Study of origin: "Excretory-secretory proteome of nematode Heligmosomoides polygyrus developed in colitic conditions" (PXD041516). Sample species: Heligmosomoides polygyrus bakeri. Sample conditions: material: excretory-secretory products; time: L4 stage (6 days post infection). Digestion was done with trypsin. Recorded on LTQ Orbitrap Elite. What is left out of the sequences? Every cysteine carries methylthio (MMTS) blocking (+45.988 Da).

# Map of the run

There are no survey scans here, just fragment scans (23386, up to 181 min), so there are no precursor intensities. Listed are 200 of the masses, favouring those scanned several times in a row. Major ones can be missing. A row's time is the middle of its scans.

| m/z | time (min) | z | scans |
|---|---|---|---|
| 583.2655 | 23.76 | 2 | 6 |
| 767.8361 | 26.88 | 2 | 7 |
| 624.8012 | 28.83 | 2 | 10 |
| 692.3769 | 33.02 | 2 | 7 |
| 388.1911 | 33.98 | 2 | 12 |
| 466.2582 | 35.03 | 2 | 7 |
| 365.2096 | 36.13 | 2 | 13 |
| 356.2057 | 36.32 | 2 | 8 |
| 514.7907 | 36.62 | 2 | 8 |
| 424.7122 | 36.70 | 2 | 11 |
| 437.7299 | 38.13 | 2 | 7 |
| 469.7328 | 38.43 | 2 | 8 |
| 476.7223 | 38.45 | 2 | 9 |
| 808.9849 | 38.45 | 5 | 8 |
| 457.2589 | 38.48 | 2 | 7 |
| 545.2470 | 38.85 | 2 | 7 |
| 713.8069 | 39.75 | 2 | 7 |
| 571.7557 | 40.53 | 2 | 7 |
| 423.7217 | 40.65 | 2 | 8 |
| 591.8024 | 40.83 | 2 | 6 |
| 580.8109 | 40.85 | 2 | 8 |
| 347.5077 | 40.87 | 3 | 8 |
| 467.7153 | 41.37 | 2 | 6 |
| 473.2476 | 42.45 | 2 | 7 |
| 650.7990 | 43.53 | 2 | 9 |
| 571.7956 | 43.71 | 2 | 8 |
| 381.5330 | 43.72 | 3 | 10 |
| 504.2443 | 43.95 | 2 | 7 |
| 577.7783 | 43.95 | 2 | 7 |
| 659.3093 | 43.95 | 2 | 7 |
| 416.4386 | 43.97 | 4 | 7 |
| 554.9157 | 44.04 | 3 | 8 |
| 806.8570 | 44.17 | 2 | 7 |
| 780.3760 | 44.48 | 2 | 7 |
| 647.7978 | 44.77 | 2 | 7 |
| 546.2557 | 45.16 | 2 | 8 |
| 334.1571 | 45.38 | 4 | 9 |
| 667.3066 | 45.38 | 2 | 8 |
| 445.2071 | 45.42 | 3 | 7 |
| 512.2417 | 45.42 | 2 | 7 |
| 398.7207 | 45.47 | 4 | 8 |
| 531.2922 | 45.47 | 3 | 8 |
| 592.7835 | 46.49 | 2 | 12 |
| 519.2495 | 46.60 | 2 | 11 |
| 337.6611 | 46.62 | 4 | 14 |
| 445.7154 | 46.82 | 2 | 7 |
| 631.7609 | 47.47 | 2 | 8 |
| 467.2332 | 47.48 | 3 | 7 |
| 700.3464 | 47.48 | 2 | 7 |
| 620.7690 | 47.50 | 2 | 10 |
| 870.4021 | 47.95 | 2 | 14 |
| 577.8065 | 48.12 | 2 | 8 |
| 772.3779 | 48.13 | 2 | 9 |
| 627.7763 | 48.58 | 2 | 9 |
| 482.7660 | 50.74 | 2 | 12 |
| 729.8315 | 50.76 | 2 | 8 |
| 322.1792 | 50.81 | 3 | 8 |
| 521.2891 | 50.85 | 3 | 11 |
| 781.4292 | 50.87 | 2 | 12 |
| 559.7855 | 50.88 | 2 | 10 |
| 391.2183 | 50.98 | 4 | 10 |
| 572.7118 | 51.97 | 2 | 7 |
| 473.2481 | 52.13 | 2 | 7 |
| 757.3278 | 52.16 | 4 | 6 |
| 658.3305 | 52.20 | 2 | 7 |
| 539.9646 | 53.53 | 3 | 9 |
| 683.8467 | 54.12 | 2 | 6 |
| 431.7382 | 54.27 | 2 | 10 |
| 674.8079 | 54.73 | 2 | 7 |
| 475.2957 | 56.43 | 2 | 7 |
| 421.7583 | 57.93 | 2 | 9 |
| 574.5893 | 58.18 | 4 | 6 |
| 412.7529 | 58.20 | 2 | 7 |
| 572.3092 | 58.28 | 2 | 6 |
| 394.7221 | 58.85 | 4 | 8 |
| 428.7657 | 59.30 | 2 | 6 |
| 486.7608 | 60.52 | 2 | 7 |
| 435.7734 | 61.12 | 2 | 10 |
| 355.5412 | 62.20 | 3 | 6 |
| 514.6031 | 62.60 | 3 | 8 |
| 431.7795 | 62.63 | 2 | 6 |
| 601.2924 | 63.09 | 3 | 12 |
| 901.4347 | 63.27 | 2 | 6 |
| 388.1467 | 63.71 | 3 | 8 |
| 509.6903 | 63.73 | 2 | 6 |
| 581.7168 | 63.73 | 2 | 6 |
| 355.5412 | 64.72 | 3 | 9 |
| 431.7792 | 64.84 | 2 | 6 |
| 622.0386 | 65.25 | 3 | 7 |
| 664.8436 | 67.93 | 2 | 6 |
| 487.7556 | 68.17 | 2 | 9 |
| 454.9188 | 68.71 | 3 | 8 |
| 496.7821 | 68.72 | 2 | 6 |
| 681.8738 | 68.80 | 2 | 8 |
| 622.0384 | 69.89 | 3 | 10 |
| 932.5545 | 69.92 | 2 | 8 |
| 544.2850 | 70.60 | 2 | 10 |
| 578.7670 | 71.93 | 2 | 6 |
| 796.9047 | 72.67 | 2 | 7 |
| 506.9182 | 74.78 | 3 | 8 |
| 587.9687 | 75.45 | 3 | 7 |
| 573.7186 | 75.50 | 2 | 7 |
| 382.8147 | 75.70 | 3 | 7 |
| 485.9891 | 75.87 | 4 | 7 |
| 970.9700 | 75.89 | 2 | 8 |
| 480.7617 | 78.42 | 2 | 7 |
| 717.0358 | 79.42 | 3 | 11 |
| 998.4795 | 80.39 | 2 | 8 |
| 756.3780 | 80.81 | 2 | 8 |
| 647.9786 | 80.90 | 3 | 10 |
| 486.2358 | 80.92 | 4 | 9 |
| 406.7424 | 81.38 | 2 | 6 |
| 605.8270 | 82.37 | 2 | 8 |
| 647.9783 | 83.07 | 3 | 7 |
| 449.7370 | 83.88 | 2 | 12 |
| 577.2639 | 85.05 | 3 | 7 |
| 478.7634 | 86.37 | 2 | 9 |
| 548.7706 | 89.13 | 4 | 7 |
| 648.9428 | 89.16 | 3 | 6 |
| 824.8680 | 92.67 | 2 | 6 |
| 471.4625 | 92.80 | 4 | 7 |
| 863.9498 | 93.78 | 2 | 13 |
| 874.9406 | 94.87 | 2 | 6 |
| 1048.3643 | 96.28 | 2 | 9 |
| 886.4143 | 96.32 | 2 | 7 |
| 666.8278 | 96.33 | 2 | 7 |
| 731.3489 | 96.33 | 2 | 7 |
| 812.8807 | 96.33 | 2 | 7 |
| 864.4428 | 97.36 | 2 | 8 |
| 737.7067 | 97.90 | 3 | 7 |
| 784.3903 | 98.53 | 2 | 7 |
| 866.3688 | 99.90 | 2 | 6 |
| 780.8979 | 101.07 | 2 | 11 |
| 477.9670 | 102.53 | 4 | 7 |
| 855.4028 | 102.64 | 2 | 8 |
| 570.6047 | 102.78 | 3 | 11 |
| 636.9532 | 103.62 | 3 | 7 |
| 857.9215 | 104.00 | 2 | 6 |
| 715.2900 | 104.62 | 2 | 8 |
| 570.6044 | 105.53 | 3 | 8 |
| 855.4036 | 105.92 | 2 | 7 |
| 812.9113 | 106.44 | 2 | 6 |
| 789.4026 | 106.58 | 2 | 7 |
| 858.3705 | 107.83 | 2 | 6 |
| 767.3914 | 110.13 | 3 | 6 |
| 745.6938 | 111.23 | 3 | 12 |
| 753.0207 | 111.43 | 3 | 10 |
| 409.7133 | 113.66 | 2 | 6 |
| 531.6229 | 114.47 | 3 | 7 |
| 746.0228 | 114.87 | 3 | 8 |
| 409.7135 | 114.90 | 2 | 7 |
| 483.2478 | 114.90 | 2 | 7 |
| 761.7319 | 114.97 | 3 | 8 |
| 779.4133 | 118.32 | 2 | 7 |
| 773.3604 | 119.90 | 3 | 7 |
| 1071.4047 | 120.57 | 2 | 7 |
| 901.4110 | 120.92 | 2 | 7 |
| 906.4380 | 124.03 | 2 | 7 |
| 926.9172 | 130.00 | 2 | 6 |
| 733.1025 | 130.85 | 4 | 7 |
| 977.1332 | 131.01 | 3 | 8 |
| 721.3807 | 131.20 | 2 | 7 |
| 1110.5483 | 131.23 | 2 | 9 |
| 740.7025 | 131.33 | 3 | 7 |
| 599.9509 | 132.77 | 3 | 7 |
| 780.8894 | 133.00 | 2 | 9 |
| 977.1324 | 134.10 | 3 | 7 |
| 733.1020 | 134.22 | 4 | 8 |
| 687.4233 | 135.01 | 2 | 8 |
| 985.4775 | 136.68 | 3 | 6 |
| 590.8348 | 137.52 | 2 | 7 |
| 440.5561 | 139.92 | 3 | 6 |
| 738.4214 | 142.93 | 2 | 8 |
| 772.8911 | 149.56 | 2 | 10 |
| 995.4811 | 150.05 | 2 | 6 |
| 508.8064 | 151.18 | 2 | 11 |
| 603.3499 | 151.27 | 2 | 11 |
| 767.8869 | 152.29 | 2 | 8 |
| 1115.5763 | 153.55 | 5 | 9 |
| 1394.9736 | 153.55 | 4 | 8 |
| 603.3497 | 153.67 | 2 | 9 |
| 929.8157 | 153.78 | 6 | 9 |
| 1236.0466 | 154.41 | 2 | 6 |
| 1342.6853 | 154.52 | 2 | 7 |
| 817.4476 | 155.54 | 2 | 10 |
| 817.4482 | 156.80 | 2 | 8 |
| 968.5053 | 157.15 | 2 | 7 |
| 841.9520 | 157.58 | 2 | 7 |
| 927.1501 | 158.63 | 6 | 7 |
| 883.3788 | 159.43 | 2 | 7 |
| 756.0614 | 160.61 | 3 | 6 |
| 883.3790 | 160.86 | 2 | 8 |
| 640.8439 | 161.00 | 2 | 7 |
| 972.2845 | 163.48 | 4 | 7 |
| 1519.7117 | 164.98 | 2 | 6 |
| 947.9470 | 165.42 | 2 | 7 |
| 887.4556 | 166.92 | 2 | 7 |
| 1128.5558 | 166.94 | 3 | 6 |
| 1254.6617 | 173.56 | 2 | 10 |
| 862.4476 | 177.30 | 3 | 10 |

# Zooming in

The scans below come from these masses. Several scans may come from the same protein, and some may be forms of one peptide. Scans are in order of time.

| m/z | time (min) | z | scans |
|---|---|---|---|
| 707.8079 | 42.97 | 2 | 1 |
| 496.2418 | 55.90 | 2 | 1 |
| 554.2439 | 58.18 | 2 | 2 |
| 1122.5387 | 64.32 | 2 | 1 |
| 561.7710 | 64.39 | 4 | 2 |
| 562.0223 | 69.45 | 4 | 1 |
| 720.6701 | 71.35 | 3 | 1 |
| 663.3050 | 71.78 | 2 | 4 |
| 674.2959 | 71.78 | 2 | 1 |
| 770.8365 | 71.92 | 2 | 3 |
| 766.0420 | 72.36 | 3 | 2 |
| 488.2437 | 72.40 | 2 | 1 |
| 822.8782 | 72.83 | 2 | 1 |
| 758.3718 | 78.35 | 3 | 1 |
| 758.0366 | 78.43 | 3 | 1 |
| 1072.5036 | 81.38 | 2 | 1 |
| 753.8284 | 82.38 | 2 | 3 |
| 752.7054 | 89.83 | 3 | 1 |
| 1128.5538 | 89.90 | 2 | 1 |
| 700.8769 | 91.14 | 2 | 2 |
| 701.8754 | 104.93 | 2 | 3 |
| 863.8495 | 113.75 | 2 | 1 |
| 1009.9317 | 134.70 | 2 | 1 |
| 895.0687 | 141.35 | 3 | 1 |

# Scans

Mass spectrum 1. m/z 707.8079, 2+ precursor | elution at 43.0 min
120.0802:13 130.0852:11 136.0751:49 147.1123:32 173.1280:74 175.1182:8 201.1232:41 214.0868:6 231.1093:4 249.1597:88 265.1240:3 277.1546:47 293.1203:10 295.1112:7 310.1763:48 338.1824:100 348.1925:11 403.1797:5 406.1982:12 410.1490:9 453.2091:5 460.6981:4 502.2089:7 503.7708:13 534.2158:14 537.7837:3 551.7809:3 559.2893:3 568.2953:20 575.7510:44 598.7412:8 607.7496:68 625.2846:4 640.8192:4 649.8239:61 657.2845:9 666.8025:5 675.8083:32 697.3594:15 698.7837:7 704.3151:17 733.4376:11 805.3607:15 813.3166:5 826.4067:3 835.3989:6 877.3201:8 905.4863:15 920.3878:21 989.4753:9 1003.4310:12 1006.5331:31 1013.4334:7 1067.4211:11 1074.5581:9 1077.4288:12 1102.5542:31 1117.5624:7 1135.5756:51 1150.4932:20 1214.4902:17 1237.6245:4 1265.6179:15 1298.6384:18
Peptide: TVFM[+15.9949]DTHNDYR (0.99)
Protein: Venom allergen/ancylostoma secreted protein-like 7 isoform 3 (G4XWX6)
Fragment matches:
imm F 120.0802
imm Y 136.0751
a2 173.1280
y1 175.1182
b2 201.1232
y2 338.1824
b3 348.1925
y6++ 403.1797
y3 453.2091
y7++ 460.6981
y8++ 534.2158
y9-CH4SO++ 575.7510
y9-H2O++ 598.7412
y9++ 607.7496
y10-CH4SO++ 625.2846
y10++ 657.2845
prec-CH4SO++ 675.8083
y5 704.3151
y6 805.3607
y7 920.3878
y8-CH4SO 1003.4310
b9-CH4SO 1013.4334
y8 1067.4211
b9 1077.4288
y9-CH4SO 1150.4932
y9 1214.4902
Probably co-isolated: IYETGDRPAVYK, charge 2, m/z 706.36; its peaks: y1 147.1123, b2 277.1546, y2 310.1763, b3 406.1982, y6 733.4376, b7 835.3989, y8 905.4863, y9 1006.5331, b10 1102.5542, y10 1135.5756, b11 1265.6179, y11 1298.6384

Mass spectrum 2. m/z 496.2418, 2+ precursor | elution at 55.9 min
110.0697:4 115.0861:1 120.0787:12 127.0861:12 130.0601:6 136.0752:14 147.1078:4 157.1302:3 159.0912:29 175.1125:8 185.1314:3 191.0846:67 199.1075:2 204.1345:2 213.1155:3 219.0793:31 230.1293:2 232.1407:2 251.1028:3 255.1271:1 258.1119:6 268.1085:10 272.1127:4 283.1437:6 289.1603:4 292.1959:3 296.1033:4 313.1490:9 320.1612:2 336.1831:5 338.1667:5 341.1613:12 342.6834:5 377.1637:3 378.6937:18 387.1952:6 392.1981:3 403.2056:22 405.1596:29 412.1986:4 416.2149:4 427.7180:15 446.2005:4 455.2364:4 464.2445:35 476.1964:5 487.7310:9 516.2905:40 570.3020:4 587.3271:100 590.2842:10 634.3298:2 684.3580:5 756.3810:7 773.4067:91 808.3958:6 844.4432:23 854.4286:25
Peptide: M[+15.9949]AWALNNR (0.99)
Protein: Venom allergen/ancylostoma secreted protein-like 7 isoform 3 (G4XWX6)
Fragment matches:
imm W 159.0912
a2 191.0846
b2 219.0793
y2 289.1603
b3-CH4SO 341.1613
a3 377.1637
y6-NH3++ 378.6937
y3 403.2056
b3 405.1596
b4-CH4SO 412.1986
prec-CH4SO++ 464.2445
b4 476.1964
prec-NH3++ 487.7310
y4 516.2905
y5-NH3 570.3020
y5 587.3271
y6-NH3 756.3810
y6 773.4067
y7 844.4432

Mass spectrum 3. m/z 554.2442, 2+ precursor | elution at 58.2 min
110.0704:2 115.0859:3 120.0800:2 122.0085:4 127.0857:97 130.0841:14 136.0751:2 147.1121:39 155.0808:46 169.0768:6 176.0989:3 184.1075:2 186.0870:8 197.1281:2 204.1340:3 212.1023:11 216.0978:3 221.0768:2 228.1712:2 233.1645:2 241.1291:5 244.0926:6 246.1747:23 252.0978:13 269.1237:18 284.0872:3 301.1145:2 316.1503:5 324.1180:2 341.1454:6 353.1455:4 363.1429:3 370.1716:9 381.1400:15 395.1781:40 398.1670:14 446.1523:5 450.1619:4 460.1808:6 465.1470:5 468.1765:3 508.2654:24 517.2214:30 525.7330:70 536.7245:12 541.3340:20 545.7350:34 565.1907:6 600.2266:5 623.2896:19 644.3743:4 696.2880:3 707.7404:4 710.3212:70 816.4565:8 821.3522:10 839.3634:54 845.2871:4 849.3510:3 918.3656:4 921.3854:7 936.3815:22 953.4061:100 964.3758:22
Peptide: GPNESDICVK (0.99)
Protein: a variant or close relative of Venom allergen/ancylostoma secreted protein-like 7 isoform 3 (G4XWX6)
Fragment matches:
a2 127.0857
y1-NH3 130.0841
y1 147.1121
b2 155.0808
internal-PN-CO 184.1075
internal-PN 212.1023
internal-NE-CO 216.0978
y2-H2O 228.1712
a3 241.1291
internal-NE 244.0926
b3-NH3 252.0978
b3 269.1237
internal-SDI 316.1503
internal-PNE 341.1454
a4 370.1716
b4-NH3 381.1400
y3 395.1781
b4 398.1670
internal-NESD 446.1523
internal-SDIC 465.1470
b5-NH3 468.1765
y4 508.2654
y9-NH3++ 517.2214
y9++ 525.7330
prec-NH3++ 545.7350
b6 600.2266
y5 623.2896
b7-NH3 696.2880
y6 710.3212
y7-H2O 821.3522
y7 839.3634
b8-NH3 845.2871
y8-NH3 936.3815
y8 953.4061

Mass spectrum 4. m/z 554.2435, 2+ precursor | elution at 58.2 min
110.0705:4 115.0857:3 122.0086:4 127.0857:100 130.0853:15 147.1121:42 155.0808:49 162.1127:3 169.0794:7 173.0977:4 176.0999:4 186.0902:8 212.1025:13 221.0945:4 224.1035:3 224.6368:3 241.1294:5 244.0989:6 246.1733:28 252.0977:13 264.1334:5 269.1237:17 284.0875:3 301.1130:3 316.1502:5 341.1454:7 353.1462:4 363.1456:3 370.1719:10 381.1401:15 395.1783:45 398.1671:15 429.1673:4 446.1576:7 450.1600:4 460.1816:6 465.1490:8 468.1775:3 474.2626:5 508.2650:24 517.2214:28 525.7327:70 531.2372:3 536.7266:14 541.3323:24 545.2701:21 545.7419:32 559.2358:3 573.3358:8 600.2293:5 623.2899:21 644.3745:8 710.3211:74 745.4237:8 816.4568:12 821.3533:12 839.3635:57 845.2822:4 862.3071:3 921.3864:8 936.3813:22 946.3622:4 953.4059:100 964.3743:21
The same precursor as scan 3 and at about the same time. Shared peaks include that scan's y1, y3, y4, y5, y6, y7, y8 and y9++.
Peptide: GPNESDICVK (0.99)
Protein: a variant or close relative of Venom allergen/ancylostoma secreted protein-like 7 isoform 3 (G4XWX6)
Fragment matches:
a2 127.0857
y1-NH3 130.0853
y1 147.1121
b2 155.0808
internal-PN 212.1025
a3 241.1294
b3-NH3 252.0977
b3 269.1237
internal-SDI 316.1502
internal-PNE 341.1454
a4 370.1719
b4-NH3 381.1401
y3 395.1783
b4 398.1671
internal-SDIC 465.1490
b5-NH3 468.1775
y4 508.2650
y9-NH3++ 517.2214
y9++ 525.7327
b6 600.2293
y5 623.2899
y6 710.3211
y7-H2O 821.3533
y7 839.3635
b8-NH3 845.2822
b8 862.3071
y8-NH3 936.3813
y8 953.4059

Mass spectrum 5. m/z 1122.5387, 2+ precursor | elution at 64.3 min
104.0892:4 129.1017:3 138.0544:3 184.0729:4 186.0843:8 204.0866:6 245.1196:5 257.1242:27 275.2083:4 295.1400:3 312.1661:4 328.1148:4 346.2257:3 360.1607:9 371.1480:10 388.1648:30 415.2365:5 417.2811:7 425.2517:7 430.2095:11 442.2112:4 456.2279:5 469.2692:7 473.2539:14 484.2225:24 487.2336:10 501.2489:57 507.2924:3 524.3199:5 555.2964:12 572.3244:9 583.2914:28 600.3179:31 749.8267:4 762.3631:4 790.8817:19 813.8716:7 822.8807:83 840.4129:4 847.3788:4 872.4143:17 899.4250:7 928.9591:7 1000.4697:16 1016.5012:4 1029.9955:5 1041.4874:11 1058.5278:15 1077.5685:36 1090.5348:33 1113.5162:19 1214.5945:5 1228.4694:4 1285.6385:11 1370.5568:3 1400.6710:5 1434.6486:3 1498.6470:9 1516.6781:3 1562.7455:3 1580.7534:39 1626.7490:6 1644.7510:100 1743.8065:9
Peptide: ANAMLVPM[+15.9949]DATITHDDDAAKK (0.99)
Protein: Venom allergen/ancylostoma secreted protein-like 7 isoform 3 (G4XWX6)
Fragment matches:
y1-H2O 129.1017
b3 257.1242
y2 275.2083
b4 388.1648
internal-AMLV 415.2365
y4 417.2811
internal-NAML 430.2095
a5 473.2539
b5-NH3 484.2225
b5 501.2489
a6 572.3244
b6-NH3 583.2914
b6 600.3179
y7 762.3631
y15-CH4SO++ 790.8817
y15-H2O++ 813.8716
y15++ 822.8807
y16-CH4SO++ 840.4129
y16++ 872.4143
y8 899.4250
y17++ 928.9591
y9 1000.4697
y19++ 1029.9955
prec-CH4SO++ 1090.5348
y11 1214.5945
y12 1285.6385
y13 1400.6710
y15-CH4SO 1580.7534
y15-H2O 1626.7490
y15 1644.7510

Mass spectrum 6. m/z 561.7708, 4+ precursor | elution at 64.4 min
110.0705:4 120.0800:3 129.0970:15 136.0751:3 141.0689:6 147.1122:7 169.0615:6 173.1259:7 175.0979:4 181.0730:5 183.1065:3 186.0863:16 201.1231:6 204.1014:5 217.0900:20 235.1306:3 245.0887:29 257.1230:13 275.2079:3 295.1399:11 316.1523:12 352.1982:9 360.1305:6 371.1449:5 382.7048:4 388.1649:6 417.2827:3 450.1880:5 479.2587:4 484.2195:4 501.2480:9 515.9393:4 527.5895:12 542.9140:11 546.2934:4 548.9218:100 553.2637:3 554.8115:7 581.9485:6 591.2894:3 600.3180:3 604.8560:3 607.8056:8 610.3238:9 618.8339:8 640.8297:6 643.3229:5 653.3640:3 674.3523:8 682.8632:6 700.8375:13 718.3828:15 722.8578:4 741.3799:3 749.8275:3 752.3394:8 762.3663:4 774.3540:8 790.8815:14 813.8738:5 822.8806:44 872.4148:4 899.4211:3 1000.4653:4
The same neutral mass as scan 5, in a different charge state and at about the same time. The peaks in common include scan 5's b6, y2, y4, y7, y8, y9, y15++ and y16++.
Peptide: ANAMLVPM[+15.9949]DATITHDDDAAKK (0.99)
Protein: Venom allergen/ancylostoma secreted protein-like 7 isoform 3 (G4XWX6)
Fragment matches:
imm H 110.0705
y1 147.1122
b2-NH3 169.0615
b2 186.0863
b3 257.1230
y2 275.2079
internal-ITH 352.1982
b4 388.1649
y4 417.2827
b5-NH3 484.2195
b5 501.2480
y15+++ 548.9218
y16+++ 581.9485
b6 600.3180
y11++ 607.8056
y12++ 643.3229
y13++ 700.8375
y7 762.3663
y14++ 774.3540
y15-CH4SO++ 790.8815
y15-H2O++ 813.8738
y15++ 822.8806
y16++ 872.4148
y8 899.4211
y9 1000.4653

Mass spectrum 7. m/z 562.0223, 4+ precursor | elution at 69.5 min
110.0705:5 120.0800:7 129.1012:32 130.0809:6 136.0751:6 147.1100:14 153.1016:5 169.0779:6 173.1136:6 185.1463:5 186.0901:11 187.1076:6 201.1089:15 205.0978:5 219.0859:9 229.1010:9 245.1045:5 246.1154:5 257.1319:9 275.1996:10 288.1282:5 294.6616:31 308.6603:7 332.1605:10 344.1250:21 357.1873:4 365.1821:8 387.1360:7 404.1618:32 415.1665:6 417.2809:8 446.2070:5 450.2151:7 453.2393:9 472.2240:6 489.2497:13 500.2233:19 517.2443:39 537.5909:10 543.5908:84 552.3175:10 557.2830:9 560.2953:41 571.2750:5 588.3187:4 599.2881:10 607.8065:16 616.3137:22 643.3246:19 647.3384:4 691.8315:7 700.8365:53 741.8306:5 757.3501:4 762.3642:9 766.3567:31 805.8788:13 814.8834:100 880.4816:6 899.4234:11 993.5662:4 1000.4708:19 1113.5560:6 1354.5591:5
Peptide: ANAM[+15.9949]LVPMDATITHDDDAAKK via the M+1 peak (0.99)
Protein: Venom allergen/ancylostoma secreted protein-like 7 isoform 3 (G4XWX6)
Fragment matches:
imm H 110.0705
y1-H2O 129.1012
b2 186.0901
internal-PM 229.1010
b4-NH3 387.1360
b4 404.1618
internal-PMDA 415.1665
y4 417.2809
internal-NAM[+15.9949]L 446.2070
y8++ 450.2151
a5 489.2497
b5-NH3 500.2233
b5 517.2443
y15+++ 543.5908
b6-CH4SO 552.3175
y10++ 557.2830
a6 588.3187
b6-NH3 599.2881
y11++ 607.8065
b6 616.3137
y12++ 643.3246
y6 647.3384
y13-H2O++ 691.8315
y13++ 700.8365
y14-H2O++ 757.3501
y7 762.3642
y14++ 766.3567
y15-H2O++ 805.8788
y15++ 814.8834
y8 899.4234
y9 1000.4708
y10 1113.5560

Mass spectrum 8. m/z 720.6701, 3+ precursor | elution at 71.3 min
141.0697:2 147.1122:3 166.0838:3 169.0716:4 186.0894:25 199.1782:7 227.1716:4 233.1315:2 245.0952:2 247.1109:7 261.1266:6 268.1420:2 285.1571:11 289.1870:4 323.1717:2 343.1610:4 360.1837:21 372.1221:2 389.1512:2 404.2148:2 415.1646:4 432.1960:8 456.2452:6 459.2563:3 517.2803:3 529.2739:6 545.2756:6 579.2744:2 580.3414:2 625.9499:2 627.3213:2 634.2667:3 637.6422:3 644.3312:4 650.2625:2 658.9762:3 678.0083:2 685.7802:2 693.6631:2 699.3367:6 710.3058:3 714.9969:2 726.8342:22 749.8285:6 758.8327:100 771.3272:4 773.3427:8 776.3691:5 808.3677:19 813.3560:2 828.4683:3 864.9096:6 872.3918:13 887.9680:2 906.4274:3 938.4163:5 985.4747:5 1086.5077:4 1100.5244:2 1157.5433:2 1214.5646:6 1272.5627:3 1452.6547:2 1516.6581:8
Peptide: ANVM[+15.9949]LVPM[+15.9949]DATITHDDDAAK (0.99)
Protein: a variant or close relative of Venom allergen/ancylostoma secreted protein-like 7 isoform 3 (G4XWX6)
Fragment matches:
y1 147.1122
b2 186.0894
internal-M[+15.9949]L-CO 233.1315
internal-PM[+15.9949] 245.0952
internal-VM[+15.9949] 247.1109
internal-M[+15.9949]L 261.1266
b3 285.1571
y3 289.1870
y4 404.2148
b4-NH3 415.1646
b4 432.1960
a5 517.2803
b5 545.2756
y11++ 579.2744
b6-CH4SO 580.3414
y17+++ 625.9499
b6-NH3 627.3213
y6 634.2667
y18+++ 658.9762
prec-CH4SO+++ 699.3367
y13++ 710.3058
prec-NH3+++ 714.9969
y14-CH4SO++ 726.8342
y14-H2O++ 749.8285
y14++ 758.8327
y7 771.3272
y15-CH4SO++ 776.3691
y15++ 808.3677
y16++ 864.9096
y17-CH4SO++ 906.4274
y17++ 938.4163
y10 1086.5077
y11 1157.5433
y12 1272.5627
y14-CH4SO 1452.6547
y14 1516.6581

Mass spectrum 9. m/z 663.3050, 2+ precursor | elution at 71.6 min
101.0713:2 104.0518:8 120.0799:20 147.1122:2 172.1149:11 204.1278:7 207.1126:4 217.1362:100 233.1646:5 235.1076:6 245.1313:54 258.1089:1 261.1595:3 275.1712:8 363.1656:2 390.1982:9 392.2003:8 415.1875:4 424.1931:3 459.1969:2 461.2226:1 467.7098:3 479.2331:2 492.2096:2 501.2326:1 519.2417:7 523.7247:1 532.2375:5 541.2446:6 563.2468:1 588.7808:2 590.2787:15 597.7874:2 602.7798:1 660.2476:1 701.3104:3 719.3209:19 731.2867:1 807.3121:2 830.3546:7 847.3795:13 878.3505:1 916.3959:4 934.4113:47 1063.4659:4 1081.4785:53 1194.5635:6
Peptide: MLFSQEAEDAGK (0.99)
Protein: Venom allergen/ancylostoma secreted protein-like 7 isoform 3 (G4XWX6)
Fragment matches:
imm Q 101.0713
imm M 104.0518
imm F 120.0799
y1 147.1122
internal-FS-CO 207.1126
a2 217.1362
internal-LF-CO 233.1646
internal-FS 235.1076
b2 245.1313
internal-QE 258.1089
internal-LF 261.1595
y3 275.1712
internal-FSQ 363.1656
y4 390.1982
b3 392.2003
y8-H2O++ 415.1875
y8++ 424.1931
y9-NH3++ 459.1969
b4-H2O 461.2226
y9++ 467.7098
b4 479.2331
internal-FSQE 492.2096
y5-H2O 501.2326
y5 519.2417
y10-H2O++ 532.2375
y10++ 541.2446
y11-H2O++ 588.7808
y6 590.2787
y11++ 597.7874
y7-H2O 701.3104
y7 719.3209
y8-NH3 830.3546
y8 847.3795
y9-H2O 916.3959
y9 934.4113
y10-H2O 1063.4659
y10 1081.4785
y11 1194.5635

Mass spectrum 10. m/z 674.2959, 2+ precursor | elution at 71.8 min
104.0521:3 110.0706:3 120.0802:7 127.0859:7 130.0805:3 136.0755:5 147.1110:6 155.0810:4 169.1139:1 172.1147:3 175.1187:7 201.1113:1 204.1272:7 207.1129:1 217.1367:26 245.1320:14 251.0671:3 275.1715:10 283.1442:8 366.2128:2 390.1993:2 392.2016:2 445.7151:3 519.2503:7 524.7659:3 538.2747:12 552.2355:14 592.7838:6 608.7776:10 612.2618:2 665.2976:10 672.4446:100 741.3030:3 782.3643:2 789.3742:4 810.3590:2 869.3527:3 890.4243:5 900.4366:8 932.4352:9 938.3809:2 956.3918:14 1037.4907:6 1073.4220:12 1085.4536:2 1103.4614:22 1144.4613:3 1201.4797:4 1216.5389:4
Relative to scan 9, this peptide measures about 21.98 Da heavier. Shared peaks include scan 9's b2, b3, y1, y3 and y4. Shifted by that mass, divided by the ion's charge: scan 9's y7 to 741.3030, y9 to 956.3918, y10 to 1103.4614, y10++ to 552.2355, y11 to 1216.5389.
Peptide: MLFSQEAEDAGK with a sodium ion in place of a proton (+21.982 Da); the site is not settled (0.90)
Protein: Venom allergen/ancylostoma secreted protein-like 7 isoform 3 (G4XWX6)
Fragment matches:
imm M 104.0521
imm F 120.0802
y1 147.1110
a2 217.1367
b2 245.1320
y3 275.1715
y4 390.1993
b3 392.2016
y10++ 552.2355
y11++ 608.7776
prec-H2O++ 665.2976
y7 741.3030
y9-H2O 938.3809
y9 956.3918
b9 1073.4220
y10-H2O 1085.4536
y10 1103.4614
b10 1144.4613
b11 1201.4797
y11 1216.5389

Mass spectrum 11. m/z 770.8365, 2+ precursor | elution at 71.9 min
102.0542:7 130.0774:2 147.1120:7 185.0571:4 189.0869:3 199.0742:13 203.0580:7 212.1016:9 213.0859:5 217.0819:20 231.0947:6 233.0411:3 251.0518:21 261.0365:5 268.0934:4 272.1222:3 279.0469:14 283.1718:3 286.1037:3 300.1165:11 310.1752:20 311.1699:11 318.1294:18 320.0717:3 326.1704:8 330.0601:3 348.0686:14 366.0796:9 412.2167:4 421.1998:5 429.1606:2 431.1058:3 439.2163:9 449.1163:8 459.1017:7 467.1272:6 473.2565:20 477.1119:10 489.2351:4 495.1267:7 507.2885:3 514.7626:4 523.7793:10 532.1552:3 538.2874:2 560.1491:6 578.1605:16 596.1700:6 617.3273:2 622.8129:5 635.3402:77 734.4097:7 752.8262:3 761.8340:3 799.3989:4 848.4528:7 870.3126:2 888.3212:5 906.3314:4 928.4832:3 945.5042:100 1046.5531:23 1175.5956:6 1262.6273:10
Peptide: ECSETPNVPVEYK (0.99)
Protein: a variant or close relative of Venom allergen/ancylostoma secreted protein-like 7 isoform 3 (G4XWX6)
Fragment matches:
a1 102.0542
y1 147.1120
internal-SE-CO 189.0869
internal-PN 212.1016
internal-SE 217.0819
a2 251.0518
b2-H2O 261.0365
b2 279.0469
internal-SET-H2O 300.1165
y2 310.1752
internal-PNV 311.1699
internal-SET 318.1294
internal-PVE 326.1704
b3-H2O 348.0686
b3 366.0796
internal-TPNV 412.2167
y3 439.2163
a4 467.1272
y8++ 473.2565
b4-H2O 477.1119
internal-PVEY 489.2351
b4 495.1267
y9++ 523.7793
y4 538.2874
b5-H2O 578.1605
b5 596.1700
y5-H2O 617.3273
y11-H2O++ 622.8129
y5 635.3402
y6 734.4097
prec-H2O++ 761.8340
y7 848.4528
b8-H2O 888.3212
b8 906.3314
y8-NH3 928.4832
y8 945.5042
y9 1046.5531
y10 1175.5956
y11 1262.6273

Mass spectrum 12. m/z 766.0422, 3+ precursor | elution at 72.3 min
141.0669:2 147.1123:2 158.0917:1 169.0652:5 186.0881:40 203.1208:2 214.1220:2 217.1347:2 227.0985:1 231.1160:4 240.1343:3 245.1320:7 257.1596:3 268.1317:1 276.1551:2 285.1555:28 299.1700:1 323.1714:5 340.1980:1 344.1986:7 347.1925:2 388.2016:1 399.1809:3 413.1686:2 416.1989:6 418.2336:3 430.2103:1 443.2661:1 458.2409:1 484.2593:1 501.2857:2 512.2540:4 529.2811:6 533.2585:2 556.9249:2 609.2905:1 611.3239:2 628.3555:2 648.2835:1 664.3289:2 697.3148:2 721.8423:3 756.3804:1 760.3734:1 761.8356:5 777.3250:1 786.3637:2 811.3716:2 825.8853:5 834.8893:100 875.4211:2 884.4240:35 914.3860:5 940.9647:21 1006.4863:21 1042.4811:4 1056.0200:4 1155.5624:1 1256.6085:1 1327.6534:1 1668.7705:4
Peptide: ANVMLVPEDATIKHEDDAAEK (0.99)
Protein: a variant or close relative of Venom allergen/ancylostoma secreted protein-like 7 isoform 3 (G4XWX6)
Fragment matches:
y1 147.1123
a2 158.0917
b2 186.0881
internal-VM-CO 203.1208
internal-VM 231.1160
internal-ML 245.1320
a3 257.1596
b3-NH3 268.1317
y2 276.1551
b3 285.1555
internal-VML 344.1986
y3 347.1925
a4 388.2016
internal-PEDA 413.1686
b4 416.1989
y4 418.2336
internal-VMLV 443.2661
internal-NVML 458.2409
a5 501.2857
b5-NH3 512.2540
b5 529.2811
y5 533.2585
b6-NH3 611.3239
b6 628.3555
y6 648.2835
y12++ 664.3289
y13++ 721.8423
prec-NH3+++ 760.3734
y7 777.3250
y14++ 786.3637
y15-H2O++ 825.8853
y15++ 834.8893
y16-H2O++ 875.4211
y16++ 884.4240
y8 914.3860
y17++ 940.9647
y18++ 1006.4863
y9 1042.4811
y19++ 1056.0200
y10 1155.5624
y11 1256.6085
y12 1327.6534
y15 1668.7705

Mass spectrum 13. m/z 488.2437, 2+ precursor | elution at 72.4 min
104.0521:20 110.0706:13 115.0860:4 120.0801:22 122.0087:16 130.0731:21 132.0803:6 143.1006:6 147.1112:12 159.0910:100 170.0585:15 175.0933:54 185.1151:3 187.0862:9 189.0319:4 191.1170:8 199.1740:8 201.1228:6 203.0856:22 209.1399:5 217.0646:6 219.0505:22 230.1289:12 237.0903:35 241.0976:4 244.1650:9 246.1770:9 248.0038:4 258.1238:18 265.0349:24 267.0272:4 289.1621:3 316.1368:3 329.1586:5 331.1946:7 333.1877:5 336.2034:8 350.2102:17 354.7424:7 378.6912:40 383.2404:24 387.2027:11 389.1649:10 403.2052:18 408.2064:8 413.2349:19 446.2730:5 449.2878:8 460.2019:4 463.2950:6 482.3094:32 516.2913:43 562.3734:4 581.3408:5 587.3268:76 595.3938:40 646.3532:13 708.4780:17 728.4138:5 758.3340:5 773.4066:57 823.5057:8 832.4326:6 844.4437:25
Compared with scan 2, the neutral mass is about 16.00 Da lighter. The peaks in common include that scan's y2, y3, y4, y5, y6 and y7. Shifted by that mass: that scan's b2 to 203.0856, b3 to 389.1649, b4 to 460.2019.
Peptide: MAWALNNR (0.99)
Protein: Venom allergen/ancylostoma secreted protein-like 7 isoform 3 (G4XWX6)
Fragment matches:
imm M 104.0521
imm W 159.0910
b2 203.0856
internal-AW-CO 230.1289
internal-AW 258.1238
y2 289.1621
internal-AWA 329.1586
y6-NH3++ 378.6912
y6++ 387.2027
b3 389.1649
y3 403.2052
b4 460.2019
y4 516.2913
y5 587.3268
y6 773.4066
y7 844.4437

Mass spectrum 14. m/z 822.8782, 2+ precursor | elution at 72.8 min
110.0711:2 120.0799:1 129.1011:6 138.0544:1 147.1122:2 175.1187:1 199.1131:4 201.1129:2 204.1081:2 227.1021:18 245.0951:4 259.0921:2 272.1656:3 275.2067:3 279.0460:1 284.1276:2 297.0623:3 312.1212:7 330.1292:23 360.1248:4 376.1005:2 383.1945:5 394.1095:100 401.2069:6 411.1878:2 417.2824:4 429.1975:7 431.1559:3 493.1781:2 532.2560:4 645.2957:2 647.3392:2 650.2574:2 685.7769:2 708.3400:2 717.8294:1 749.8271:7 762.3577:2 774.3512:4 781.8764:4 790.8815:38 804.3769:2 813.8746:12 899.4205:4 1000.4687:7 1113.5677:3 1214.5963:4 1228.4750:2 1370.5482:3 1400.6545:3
Relative to scan 6, this peptide measures about 599.31 Da lighter. Shared peaks include scan 6's y1, y2, y4, y7, y8, y9 and y14++.
Peptide: PM[+15.9949]DATITHDDDAAKK (0.98)
Protein: Venom allergen/ancylostoma secreted protein-like 7 isoform 3 (G4XWX6)
Fragment matches:
imm H 110.0711
y1-H2O 129.1011
y1 147.1122
b2 245.0951
y2 275.2067
b3 360.1248
y4 417.2824
b4 431.1559
b6 645.2957
y6 647.3392
b12++ 650.2574
b13++ 685.7769
b14++ 749.8271
y7 762.3577
y14++ 774.3512
prec-CH4SO++ 790.8815
prec-H2O++ 813.8746
y8 899.4205
y9 1000.4687
y10 1113.5677
y11 1214.5963
b11 1228.4750
b13 1370.5482
y13 1400.6545

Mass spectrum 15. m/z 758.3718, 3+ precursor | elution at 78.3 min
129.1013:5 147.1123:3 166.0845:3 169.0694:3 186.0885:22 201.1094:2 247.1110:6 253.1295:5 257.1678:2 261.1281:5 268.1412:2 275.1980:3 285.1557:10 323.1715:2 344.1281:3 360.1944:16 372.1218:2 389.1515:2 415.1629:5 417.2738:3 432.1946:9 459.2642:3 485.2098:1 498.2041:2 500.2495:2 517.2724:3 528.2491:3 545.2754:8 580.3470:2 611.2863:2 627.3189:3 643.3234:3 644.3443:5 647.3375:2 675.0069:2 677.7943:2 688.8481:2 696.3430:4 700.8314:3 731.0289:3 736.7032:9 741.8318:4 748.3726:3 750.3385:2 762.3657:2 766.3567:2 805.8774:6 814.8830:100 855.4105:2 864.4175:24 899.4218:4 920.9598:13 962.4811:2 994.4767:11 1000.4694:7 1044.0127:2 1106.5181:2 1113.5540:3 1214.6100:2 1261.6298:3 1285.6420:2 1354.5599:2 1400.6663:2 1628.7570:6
Peptide: ANVM[+15.9949]LVPMDATITHDDDAAKK via the M+1 peak (0.99)
Protein: a variant or close relative of Venom allergen/ancylostoma secreted protein-like 7 isoform 3 (G4XWX6)
Fragment matches:
y1-H2O 129.1013
y1 147.1123
b2 186.0885
internal-VM[+15.9949] 247.1110
internal-M[+15.9949]L 261.1281
b3 285.1557
internal-PMD 344.1281
internal-VM[+15.9949]L 360.1944
b4-NH3 415.1629
b4 432.1946
internal-VM[+15.9949]LV 459.2642
b5-NH3 528.2491
b5 545.2754
b6-CH4SO 580.3470
b6-NH3 627.3189
y12++ 643.3234
b6 644.3443
y6 647.3375
y19+++ 696.3430
y13++ 700.8314
prec-CH4SO+++ 736.7032
y7 762.3657
y14++ 766.3567
y15-H2O++ 805.8774
y15++ 814.8830
b8-NH3 855.4105
y16++ 864.4175
y8 899.4218
y17++ 920.9598
y18-CH4SO++ 962.4811
y18++ 994.4767
y9 1000.4694
y19++ 1044.0127
y10 1113.5540
y11 1214.6100
y12 1285.6420
y13 1400.6663
y15 1628.7570

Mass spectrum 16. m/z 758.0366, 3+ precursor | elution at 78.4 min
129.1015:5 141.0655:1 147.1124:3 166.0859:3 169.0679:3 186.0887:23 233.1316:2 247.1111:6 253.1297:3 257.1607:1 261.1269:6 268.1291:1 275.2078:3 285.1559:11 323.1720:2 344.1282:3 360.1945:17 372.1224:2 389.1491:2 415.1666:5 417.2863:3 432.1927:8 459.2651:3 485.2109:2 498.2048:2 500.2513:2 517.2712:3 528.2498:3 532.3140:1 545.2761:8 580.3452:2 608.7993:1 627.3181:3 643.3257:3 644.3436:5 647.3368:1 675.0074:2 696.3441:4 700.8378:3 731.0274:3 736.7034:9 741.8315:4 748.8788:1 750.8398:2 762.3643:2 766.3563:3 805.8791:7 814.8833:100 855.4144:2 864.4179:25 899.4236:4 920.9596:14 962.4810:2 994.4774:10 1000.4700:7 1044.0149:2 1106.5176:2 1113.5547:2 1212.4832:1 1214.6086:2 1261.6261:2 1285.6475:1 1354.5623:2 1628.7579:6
Compared with scan 8, this peptide measures about 112.10 Da heavier. Shared peaks include scan 8's b2, b3, b4, b5 and y1. Moved by the same mass, divided by the ion's charge: that scan's y13++ to 766.3563 (y14++ here), y14 to 1628.7579 (y15 here), y14++ to 814.8833 (y15++ here), y15++ to 864.4179 (y16++ here), y16++ to 920.9596 (y17++ here).
Peptide: ANVM[+15.9949]LVPMDATITHDDDAAKK (0.99)
Protein: a variant or close relative of Venom allergen/ancylostoma secreted protein-like 7 isoform 3 (G4XWX6)
Fragment matches:
y1-H2O 129.1015
y1 147.1124
b2 186.0887
internal-M[+15.9949]L-CO 233.1316
internal-VM[+15.9949] 247.1111
a3 257.1607
internal-M[+15.9949]L 261.1269
b3-NH3 268.1291
y2 275.2078
b3 285.1559
internal-PMD 344.1282
internal-VM[+15.9949]L 360.1945
b4-NH3 415.1666
y4 417.2863
b4 432.1927
internal-VM[+15.9949]LV 459.2651
b5-NH3 528.2498
y5 532.3140
b5 545.2761
b6-CH4SO 580.3452
b6-NH3 627.3181
y12++ 643.3257
b6 644.3436
y6 647.3368
y19+++ 696.3441
y13++ 700.8378
prec-CH4SO+++ 736.7034
y7 762.3643
y14++ 766.3563
y15-H2O++ 805.8791
y15++ 814.8833
b8-NH3 855.4144
y16++ 864.4179
y8 899.4236
y17++ 920.9596
y18-CH4SO++ 962.4810
y18++ 994.4774
y9 1000.4700
y19++ 1044.0149
y10 1113.5547
y11 1214.6086
y12 1285.6475
y15 1628.7579

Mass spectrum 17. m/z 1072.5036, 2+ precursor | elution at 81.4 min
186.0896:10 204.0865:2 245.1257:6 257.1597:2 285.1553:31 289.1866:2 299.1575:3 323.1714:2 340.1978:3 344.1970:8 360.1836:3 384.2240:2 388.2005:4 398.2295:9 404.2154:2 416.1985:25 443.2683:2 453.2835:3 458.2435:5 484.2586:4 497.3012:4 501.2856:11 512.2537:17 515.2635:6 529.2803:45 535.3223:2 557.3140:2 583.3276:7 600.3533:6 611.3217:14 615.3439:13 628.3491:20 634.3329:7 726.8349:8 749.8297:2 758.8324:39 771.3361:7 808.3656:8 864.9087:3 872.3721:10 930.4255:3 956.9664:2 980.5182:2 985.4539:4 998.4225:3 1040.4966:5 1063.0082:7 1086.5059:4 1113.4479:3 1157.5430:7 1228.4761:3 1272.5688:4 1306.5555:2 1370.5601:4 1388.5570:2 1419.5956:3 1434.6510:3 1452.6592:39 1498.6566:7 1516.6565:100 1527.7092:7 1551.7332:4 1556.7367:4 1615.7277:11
Relative to scan 8, the neutral mass is about 16.00 Da lighter. Recurring here: that scan's y4, y10, y11, y12, y14, y14++, y15++ and y16++. Moved by the same mass, divided by the ion's charge: that scan's b4 to 416.1985, b5 to 529.2803, y17++ to 930.4255.
Peptide: ANVMLVPM[+15.9949]DATITHDDDAAK (0.99)
Protein: a variant or close relative of Venom allergen/ancylostoma secreted protein-like 7 isoform 3 (G4XWX6)
Fragment matches:
b2 186.0896
a3 257.1597
b3 285.1553
y3 289.1866
a4 388.2005
y4 404.2154
b4 416.1985
internal-VMLV 443.2683
internal-NVML 458.2435
a5 501.2856
b5-NH3 512.2537
b5 529.2803
a6 600.3533
b6-NH3 611.3217
b6 628.3491
y14-CH4SO++ 726.8349
y14-H2O++ 749.8297
y14++ 758.8324
y15++ 808.3656
y16++ 864.9087
y8 872.3721
y17++ 930.4255
y9 985.4539
b10-H2O 1040.4966
y10 1086.5059
y11 1157.5430
y12 1272.5688
y13 1419.5956
y14-CH4SO 1452.6592
y14-H2O 1498.6566
y14 1516.6565
y15-CH4SO 1551.7332
y15 1615.7277

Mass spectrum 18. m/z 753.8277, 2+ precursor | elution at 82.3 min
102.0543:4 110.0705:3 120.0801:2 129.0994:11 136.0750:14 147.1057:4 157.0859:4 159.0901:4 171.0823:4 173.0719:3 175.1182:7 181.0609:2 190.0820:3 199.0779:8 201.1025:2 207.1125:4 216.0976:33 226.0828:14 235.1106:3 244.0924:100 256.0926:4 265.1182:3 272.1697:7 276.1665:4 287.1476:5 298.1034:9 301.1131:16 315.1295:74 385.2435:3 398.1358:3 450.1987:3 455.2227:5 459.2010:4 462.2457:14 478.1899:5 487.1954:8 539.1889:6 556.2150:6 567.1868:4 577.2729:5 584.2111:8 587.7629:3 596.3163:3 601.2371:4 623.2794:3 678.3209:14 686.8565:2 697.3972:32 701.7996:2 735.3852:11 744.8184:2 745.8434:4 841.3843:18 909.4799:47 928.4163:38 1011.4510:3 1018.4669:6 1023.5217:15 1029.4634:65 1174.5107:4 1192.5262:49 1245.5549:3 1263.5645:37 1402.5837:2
Peptide: NEAYTSYTDWTR (0.99)
Protein: Venom allergen/ancylostoma secreted protein-like 7 isoform 3 (G4XWX6)
Fragment matches:
imm E 102.0543
imm Y 136.0750
imm W 159.0901
y1 175.1182
a2 216.0976
b2-H2O 226.0828
b2 244.0924
internal-YT 265.1182
y2 276.1665
b3-NH3 298.1034
b3 315.1295
a4 450.1987
y3 462.2457
b4 478.1899
y4 577.2729
y9-H2O++ 587.7629
y10-H2O++ 623.2794
y5 678.3209
prec-H2O++ 744.8184
y6 841.3843
y7 928.4163
y8-H2O 1011.4510
y8 1029.4634
y9-H2O 1174.5107
y9 1192.5262
y10-H2O 1245.5549
y10 1263.5645

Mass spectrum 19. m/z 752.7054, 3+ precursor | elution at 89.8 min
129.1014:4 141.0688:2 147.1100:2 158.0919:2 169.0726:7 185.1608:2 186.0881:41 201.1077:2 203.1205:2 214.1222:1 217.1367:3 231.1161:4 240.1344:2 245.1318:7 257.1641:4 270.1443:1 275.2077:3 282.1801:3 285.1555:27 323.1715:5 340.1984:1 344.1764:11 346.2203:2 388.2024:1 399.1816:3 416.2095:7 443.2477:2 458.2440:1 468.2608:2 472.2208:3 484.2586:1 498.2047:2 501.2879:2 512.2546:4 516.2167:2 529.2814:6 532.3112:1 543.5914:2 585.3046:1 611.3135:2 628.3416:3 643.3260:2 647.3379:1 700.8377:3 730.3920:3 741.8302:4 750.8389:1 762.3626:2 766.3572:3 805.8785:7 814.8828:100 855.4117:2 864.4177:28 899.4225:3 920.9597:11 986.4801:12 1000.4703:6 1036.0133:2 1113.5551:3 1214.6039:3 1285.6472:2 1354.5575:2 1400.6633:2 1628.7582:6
Compared with scan 16, this peptide measures about 15.99 Da lighter. Shared peaks include that scan's y12, y12++, y13++, y14++, y15, y15++, y16++ and y17++. Shifted by that mass, divided by the ion's charge: scan 16's b5 to 529.2814, y18++ to 986.4801, y19++ to 1036.0133.
Peptide: ANVMLVPMDATITHDDDAAKK (0.99)
Protein: a variant or close relative of Venom allergen/ancylostoma secreted protein-like 7 isoform 3 (G4XWX6)
Fragment matches:
y1-H2O 129.1014
a2 158.0919
b2 186.0881
internal-VM-CO 203.1205
internal-ML-CO 217.1367
internal-VM 231.1161
internal-ML 245.1318
a3 257.1641
y2 275.2077
b3 285.1555
internal-NVML 458.2440
a5 501.2879
b5-NH3 512.2546
internal-PMDAT 516.2167
b5 529.2814
y5 532.3112
y12++ 643.3260
y6 647.3379
y13++ 700.8377
y7 762.3626
y14++ 766.3572
y15-H2O++ 805.8785
y15++ 814.8828
y16-H2O++ 855.4117
y16++ 864.4177
y8 899.4225
y17++ 920.9597
y18++ 986.4801
y9 1000.4703
y19++ 1036.0133
y10 1113.5551
y11 1214.6039
y12 1285.6472
y13 1400.6633
y15 1628.7582

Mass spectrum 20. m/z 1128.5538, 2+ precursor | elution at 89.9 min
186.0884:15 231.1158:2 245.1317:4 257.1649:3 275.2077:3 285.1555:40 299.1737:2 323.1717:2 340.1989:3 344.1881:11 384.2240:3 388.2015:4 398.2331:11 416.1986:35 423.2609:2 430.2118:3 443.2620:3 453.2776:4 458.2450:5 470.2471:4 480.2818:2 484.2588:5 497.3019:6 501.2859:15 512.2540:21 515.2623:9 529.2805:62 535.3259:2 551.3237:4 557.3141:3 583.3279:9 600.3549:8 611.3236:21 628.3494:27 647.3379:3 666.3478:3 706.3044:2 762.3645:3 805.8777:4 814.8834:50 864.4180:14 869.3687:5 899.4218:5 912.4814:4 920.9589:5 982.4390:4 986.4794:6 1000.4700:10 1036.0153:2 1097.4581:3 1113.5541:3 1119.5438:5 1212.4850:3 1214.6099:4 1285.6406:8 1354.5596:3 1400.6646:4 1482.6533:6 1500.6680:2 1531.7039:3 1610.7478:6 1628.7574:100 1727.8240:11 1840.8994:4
Same neutral mass as scan 19, at another charge and at about the same time. Recurring here: that scan's y12, y13, y15, y15++, y16++, y17++, y18++ and y19++.
Peptide: ANVMLVPMDATITHDDDAAKK (0.99)
Protein: a variant or close relative of Venom allergen/ancylostoma secreted protein-like 7 isoform 3 (G4XWX6)
Fragment matches:
b2 186.0884
internal-VM 231.1158
internal-ML 245.1317
y2 275.2077
b3 285.1555
a4 388.2015
b4 416.1986
internal-NVML 458.2450
a5 501.2859
b5-NH3 512.2540
b5 529.2805
a6 600.3549
b6-NH3 611.3236
b6 628.3494
y6 647.3379
y7 762.3645
y15-H2O++ 805.8777
y15++ 814.8834
y16++ 864.4180
y8 899.4218
y17++ 920.9589
y18++ 986.4794
y9 1000.4700
y19++ 1036.0153
y10 1113.5541
prec-H2O++ 1119.5438
y11 1214.6099
y12 1285.6406
y13 1400.6646
y14 1531.7039
y15-H2O 1610.7478
y15 1628.7574
y16 1727.8240
y17 1840.8994

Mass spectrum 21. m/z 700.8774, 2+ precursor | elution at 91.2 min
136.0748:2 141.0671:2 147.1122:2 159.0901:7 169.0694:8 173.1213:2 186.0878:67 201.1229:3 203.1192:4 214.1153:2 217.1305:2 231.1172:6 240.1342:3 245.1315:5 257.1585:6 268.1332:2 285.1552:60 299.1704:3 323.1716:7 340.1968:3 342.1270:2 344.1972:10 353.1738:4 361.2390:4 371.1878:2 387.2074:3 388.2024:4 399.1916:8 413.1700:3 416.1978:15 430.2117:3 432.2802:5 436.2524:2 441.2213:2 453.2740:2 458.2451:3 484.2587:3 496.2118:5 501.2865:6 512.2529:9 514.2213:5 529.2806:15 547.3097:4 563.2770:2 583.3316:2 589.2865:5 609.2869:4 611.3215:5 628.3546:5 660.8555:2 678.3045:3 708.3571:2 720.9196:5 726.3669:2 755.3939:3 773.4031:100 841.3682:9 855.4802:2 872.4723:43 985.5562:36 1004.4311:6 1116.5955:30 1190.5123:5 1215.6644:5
Relative to scan 12, the neutral mass is about 895.36 Da lighter. The peaks in common include that scan's b2, b3, b4, b5, b6 and y1. Moved by the same mass, divided by the ion's charge: scan 12's y11 to 361.2390 (y3 here), y12 to 432.2802 (y4 here), y15 to 773.4031 (y7 here), y15++ to 387.2074 (y7++ here).
Peptide: ANVMLVPEDATIK (0.99)
Protein: a variant or close relative of Venom allergen/ancylostoma secreted protein-like 7 isoform 3 (G4XWX6)
Fragment matches:
y1 147.1122
b2 186.0878
internal-VM-CO 203.1192
internal-VM 231.1172
internal-ML 245.1315
a3 257.1585
b3-NH3 268.1332
b3 285.1552
internal-PED 342.1270
internal-VML 344.1972
y3 361.2390
y7++ 387.2074
a4 388.2024
internal-PEDA 413.1700
b4 416.1978
y4 432.2802
internal-NVML 458.2451
a5 501.2865
b5-NH3 512.2529
b5 529.2806
y5 547.3097
b6-NH3 611.3215
b6 628.3546
y7-H2O 755.3939
y7 773.4031
y8 872.4723
y9 985.5562
y10 1116.5955
y11 1215.6644

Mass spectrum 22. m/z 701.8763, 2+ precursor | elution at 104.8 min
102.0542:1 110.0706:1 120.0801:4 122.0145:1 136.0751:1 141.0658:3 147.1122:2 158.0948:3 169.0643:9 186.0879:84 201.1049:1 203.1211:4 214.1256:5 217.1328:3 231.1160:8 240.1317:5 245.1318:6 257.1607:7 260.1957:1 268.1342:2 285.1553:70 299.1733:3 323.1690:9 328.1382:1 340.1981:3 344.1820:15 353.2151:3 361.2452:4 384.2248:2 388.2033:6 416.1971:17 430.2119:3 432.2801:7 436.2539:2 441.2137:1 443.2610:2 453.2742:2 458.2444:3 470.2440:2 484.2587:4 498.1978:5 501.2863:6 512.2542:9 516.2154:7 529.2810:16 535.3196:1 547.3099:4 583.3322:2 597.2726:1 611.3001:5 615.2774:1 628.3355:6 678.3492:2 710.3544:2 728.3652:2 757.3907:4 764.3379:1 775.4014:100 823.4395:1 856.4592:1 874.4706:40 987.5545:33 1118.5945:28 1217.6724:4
Peptide: ANVMLVPMDATIK (0.99)
Protein: a variant or close relative of Venom allergen/ancylostoma secreted protein-like 7 isoform 3 (G4XWX6)
Fragment matches:
y1 147.1122
a2 158.0948
b2 186.0879
internal-VM-CO 203.1211
internal-VM 231.1160
internal-ML 245.1318
a3 257.1607
y2 260.1957
b3 285.1553
y3 361.2452
y7++ 388.2033
b4 416.1971
y4 432.2801
internal-NVML 458.2444
a5 501.2863
b5-NH3 512.2542
internal-PMDAT 516.2154
b5 529.2810
y5 547.3099
y6 678.3492
y7-H2O 757.3907
y7 775.4014
y8-H2O 856.4592
y8 874.4706
y9 987.5545
y10 1118.5945
y11 1217.6724

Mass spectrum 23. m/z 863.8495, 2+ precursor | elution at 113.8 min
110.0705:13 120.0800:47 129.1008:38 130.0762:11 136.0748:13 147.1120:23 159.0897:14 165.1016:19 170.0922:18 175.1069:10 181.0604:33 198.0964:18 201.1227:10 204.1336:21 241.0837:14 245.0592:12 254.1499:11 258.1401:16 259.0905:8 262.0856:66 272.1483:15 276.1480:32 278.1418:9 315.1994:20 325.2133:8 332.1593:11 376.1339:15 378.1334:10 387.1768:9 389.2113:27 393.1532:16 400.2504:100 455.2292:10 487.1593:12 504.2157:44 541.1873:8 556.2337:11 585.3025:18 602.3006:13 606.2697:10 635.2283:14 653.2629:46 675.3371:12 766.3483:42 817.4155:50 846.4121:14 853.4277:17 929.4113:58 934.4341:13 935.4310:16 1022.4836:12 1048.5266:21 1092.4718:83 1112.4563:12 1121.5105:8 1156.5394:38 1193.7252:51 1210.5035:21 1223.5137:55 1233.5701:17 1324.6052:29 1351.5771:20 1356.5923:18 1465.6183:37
Peptide: NM[+15.9949]NQMYYICDIEK (0.99)
Protein: Venom allergen/ancylostoma secreted protein-like 7 isoform 3 (G4XWX6)
Fragment matches:
y1-H2O 129.1008
imm Y 136.0748
y1 147.1120
b2-NH3 245.0592
b2 262.0856
b4-NH3 487.1593
b5 635.2283
y5 653.2629
y6 766.3483
y7 929.4113
y8 1092.4718
y9 1223.5137
y10 1351.5771
y11 1465.6183

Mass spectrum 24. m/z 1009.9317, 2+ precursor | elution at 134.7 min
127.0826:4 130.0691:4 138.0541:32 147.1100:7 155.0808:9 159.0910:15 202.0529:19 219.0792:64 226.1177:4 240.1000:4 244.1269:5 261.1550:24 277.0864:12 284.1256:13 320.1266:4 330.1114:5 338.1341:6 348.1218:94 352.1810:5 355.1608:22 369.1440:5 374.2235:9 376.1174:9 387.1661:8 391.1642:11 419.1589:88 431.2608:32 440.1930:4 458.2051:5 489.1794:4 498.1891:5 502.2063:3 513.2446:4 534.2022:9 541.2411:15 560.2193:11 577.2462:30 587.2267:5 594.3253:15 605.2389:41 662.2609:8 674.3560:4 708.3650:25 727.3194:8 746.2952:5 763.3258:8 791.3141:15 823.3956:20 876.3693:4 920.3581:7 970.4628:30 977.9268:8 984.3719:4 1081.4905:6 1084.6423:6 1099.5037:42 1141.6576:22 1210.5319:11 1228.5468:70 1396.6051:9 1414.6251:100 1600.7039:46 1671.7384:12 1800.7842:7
Peptide: AM[+15.9949]EAWWEEFDNYGLNK (0.99)
Protein: Venom allergen/ancylostoma secreted protein-like 7 isoform 3 (G4XWX6)
Fragment matches:
y1 147.1100
b2-CH4SO 155.0808
imm W 159.0910
b2 219.0792
y2-NH3 244.1269
y2 261.1550
internal-M[+15.9949]E 277.0864
b3-CH4SO 284.1256
a3 320.1266
b3-H2O 330.1114
b3 348.1218
b4-CH4SO 355.1608
internal-EAW 387.1661
a4 391.1642
b4 419.1589
y4 431.2608
internal-WWE 502.2063
internal-M[+15.9949]EAW 534.2022
b5-CH4SO 541.2411
a5 577.2462
b5-H2O 587.2267
y5 594.3253
b5 605.2389
y6 708.3650
b6-CH4SO 727.3194
a6 763.3258
b6 791.3141
y7 823.3956
b7 920.3581
y8 970.4628
prec-CH4SO++ 977.9268
y9-H2O 1081.4905
y9 1099.5037
y10-H2O 1210.5319
y10 1228.5468
y11-H2O 1396.6051
y11 1414.6251
y12 1600.7039
y13 1671.7384
y14 1800.7842

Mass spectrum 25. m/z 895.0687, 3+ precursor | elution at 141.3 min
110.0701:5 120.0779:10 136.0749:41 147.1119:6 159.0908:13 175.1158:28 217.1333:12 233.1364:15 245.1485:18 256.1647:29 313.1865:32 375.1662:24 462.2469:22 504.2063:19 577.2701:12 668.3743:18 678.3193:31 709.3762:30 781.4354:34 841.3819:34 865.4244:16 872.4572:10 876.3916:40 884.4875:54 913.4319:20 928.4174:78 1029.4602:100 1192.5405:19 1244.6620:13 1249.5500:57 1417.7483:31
Peptide: VVNLNQLCPYNEGYTSYTDWTR via the M+1 peak (0.90); VVNLNQLCPYN[+0.9840]EGYTSYTDWTR (0.10)
Protein: a variant or close relative of Venom allergen/ancylostoma secreted protein-like 7 isoform 3 (G4XWX6)
Fragment matches for the first candidate:
imm Y 136.0749
imm W 159.0908
y1 175.1158
b3 313.1865
internal-PYN 375.1662
y3 462.2469
internal-PYNE 504.2063
y4 577.2701
b6 668.3743
y5 678.3193
y6 841.3819
b8-NH3 913.4319
y7 928.4174
y8 1029.4602
y9 1192.5405
y10 1249.5500

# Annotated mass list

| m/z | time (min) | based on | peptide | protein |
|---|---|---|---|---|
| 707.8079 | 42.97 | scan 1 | TVFM[+15.9949]DTHNDYR | Venom allergen/ancylostoma secreted protein-like 7 isoform 3 (G4XWX6) |
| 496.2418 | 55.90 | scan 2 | M[+15.9949]AWALNNR | Venom allergen/ancylostoma secreted protein-like 7 isoform 3 (G4XWX6) |
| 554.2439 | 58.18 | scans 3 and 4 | GPNESDICVK | a variant or close relative of Venom allergen/ancylostoma secreted protein-like 7 isoform 3 (G4XWX6) |
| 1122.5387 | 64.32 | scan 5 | ANAMLVPM[+15.9949]DATITHDDDAAKK | Venom allergen/ancylostoma secreted protein-like 7 isoform 3 (G4XWX6) |
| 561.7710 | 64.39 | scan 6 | ANAMLVPM[+15.9949]DATITHDDDAAKK | Venom allergen/ancylostoma secreted protein-like 7 isoform 3 (G4XWX6) |
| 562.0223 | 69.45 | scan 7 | ANAM[+15.9949]LVPMDATITHDDDAAKK via the M+1 peak | Venom allergen/ancylostoma secreted protein-like 7 isoform 3 (G4XWX6) |
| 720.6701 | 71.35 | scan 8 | ANVM[+15.9949]LVPM[+15.9949]DATITHDDDAAK | a variant or close relative of Venom allergen/ancylostoma secreted protein-like 7 isoform 3 (G4XWX6) |
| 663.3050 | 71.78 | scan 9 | MLFSQEAEDAGK | Venom allergen/ancylostoma secreted protein-like 7 isoform 3 (G4XWX6) |
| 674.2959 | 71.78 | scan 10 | MLFSQEAEDAGK, carrying a sodium ion in place of a proton (+21.982 Da) at an undetermined site | Venom allergen/ancylostoma secreted protein-like 7 isoform 3 (G4XWX6) |
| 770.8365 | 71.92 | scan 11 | ECSETPNVPVEYK | a variant or close relative of Venom allergen/ancylostoma secreted protein-like 7 isoform 3 (G4XWX6) |
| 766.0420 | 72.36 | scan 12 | ANVMLVPEDATIKHEDDAAEK | a variant or close relative of Venom allergen/ancylostoma secreted protein-like 7 isoform 3 (G4XWX6) |
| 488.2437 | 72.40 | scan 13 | MAWALNNR | Venom allergen/ancylostoma secreted protein-like 7 isoform 3 (G4XWX6) |
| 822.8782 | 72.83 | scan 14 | PM[+15.9949]DATITHDDDAAKK | Venom allergen/ancylostoma secreted protein-like 7 isoform 3 (G4XWX6) |
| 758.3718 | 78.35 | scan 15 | ANVM[+15.9949]LVPMDATITHDDDAAKK via the M+1 peak | a variant or close relative of Venom allergen/ancylostoma secreted protein-like 7 isoform 3 (G4XWX6) |
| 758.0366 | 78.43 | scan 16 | ANVM[+15.9949]LVPMDATITHDDDAAKK | a variant or close relative of Venom allergen/ancylostoma secreted protein-like 7 isoform 3 (G4XWX6) |
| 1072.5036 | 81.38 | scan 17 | ANVMLVPM[+15.9949]DATITHDDDAAK | a variant or close relative of Venom allergen/ancylostoma secreted protein-like 7 isoform 3 (G4XWX6) |
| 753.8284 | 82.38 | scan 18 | NEAYTSYTDWTR | Venom allergen/ancylostoma secreted protein-like 7 isoform 3 (G4XWX6) |
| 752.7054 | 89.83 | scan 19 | ANVMLVPMDATITHDDDAAKK | a variant or close relative of Venom allergen/ancylostoma secreted protein-like 7 isoform 3 (G4XWX6) |
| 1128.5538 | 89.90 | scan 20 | ANVMLVPMDATITHDDDAAKK | a variant or close relative of Venom allergen/ancylostoma secreted protein-like 7 isoform 3 (G4XWX6) |
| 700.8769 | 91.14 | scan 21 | ANVMLVPEDATIK | a variant or close relative of Venom allergen/ancylostoma secreted protein-like 7 isoform 3 (G4XWX6) |
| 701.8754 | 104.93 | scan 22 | ANVMLVPMDATIK | a variant or close relative of Venom allergen/ancylostoma secreted protein-like 7 isoform 3 (G4XWX6) |
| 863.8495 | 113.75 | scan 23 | NM[+15.9949]NQMYYICDIEK | Venom allergen/ancylostoma secreted protein-like 7 isoform 3 (G4XWX6) |
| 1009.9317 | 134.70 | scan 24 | AM[+15.9949]EAWWEEFDNYGLNK | Venom allergen/ancylostoma secreted protein-like 7 isoform 3 (G4XWX6) |
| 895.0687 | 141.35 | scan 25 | VVNLNQLCPYNEGYTSYTDWTR via the M+1 peak | a variant or close relative of Venom allergen/ancylostoma secreted protein-like 7 isoform 3 (G4XWX6) |

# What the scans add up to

- Scans 1, 2, 3, 4, 5, 6, 7, 8, 9, 10, 11, 12, 13, 14, 15, 16, 17, 18, 19, 20, 21, 22, 23, 24 and 25: 16 peptides of Venom allergen/ancylostoma secreted protein-like 7 isoform 3 (G4XWX6) or of its close relatives.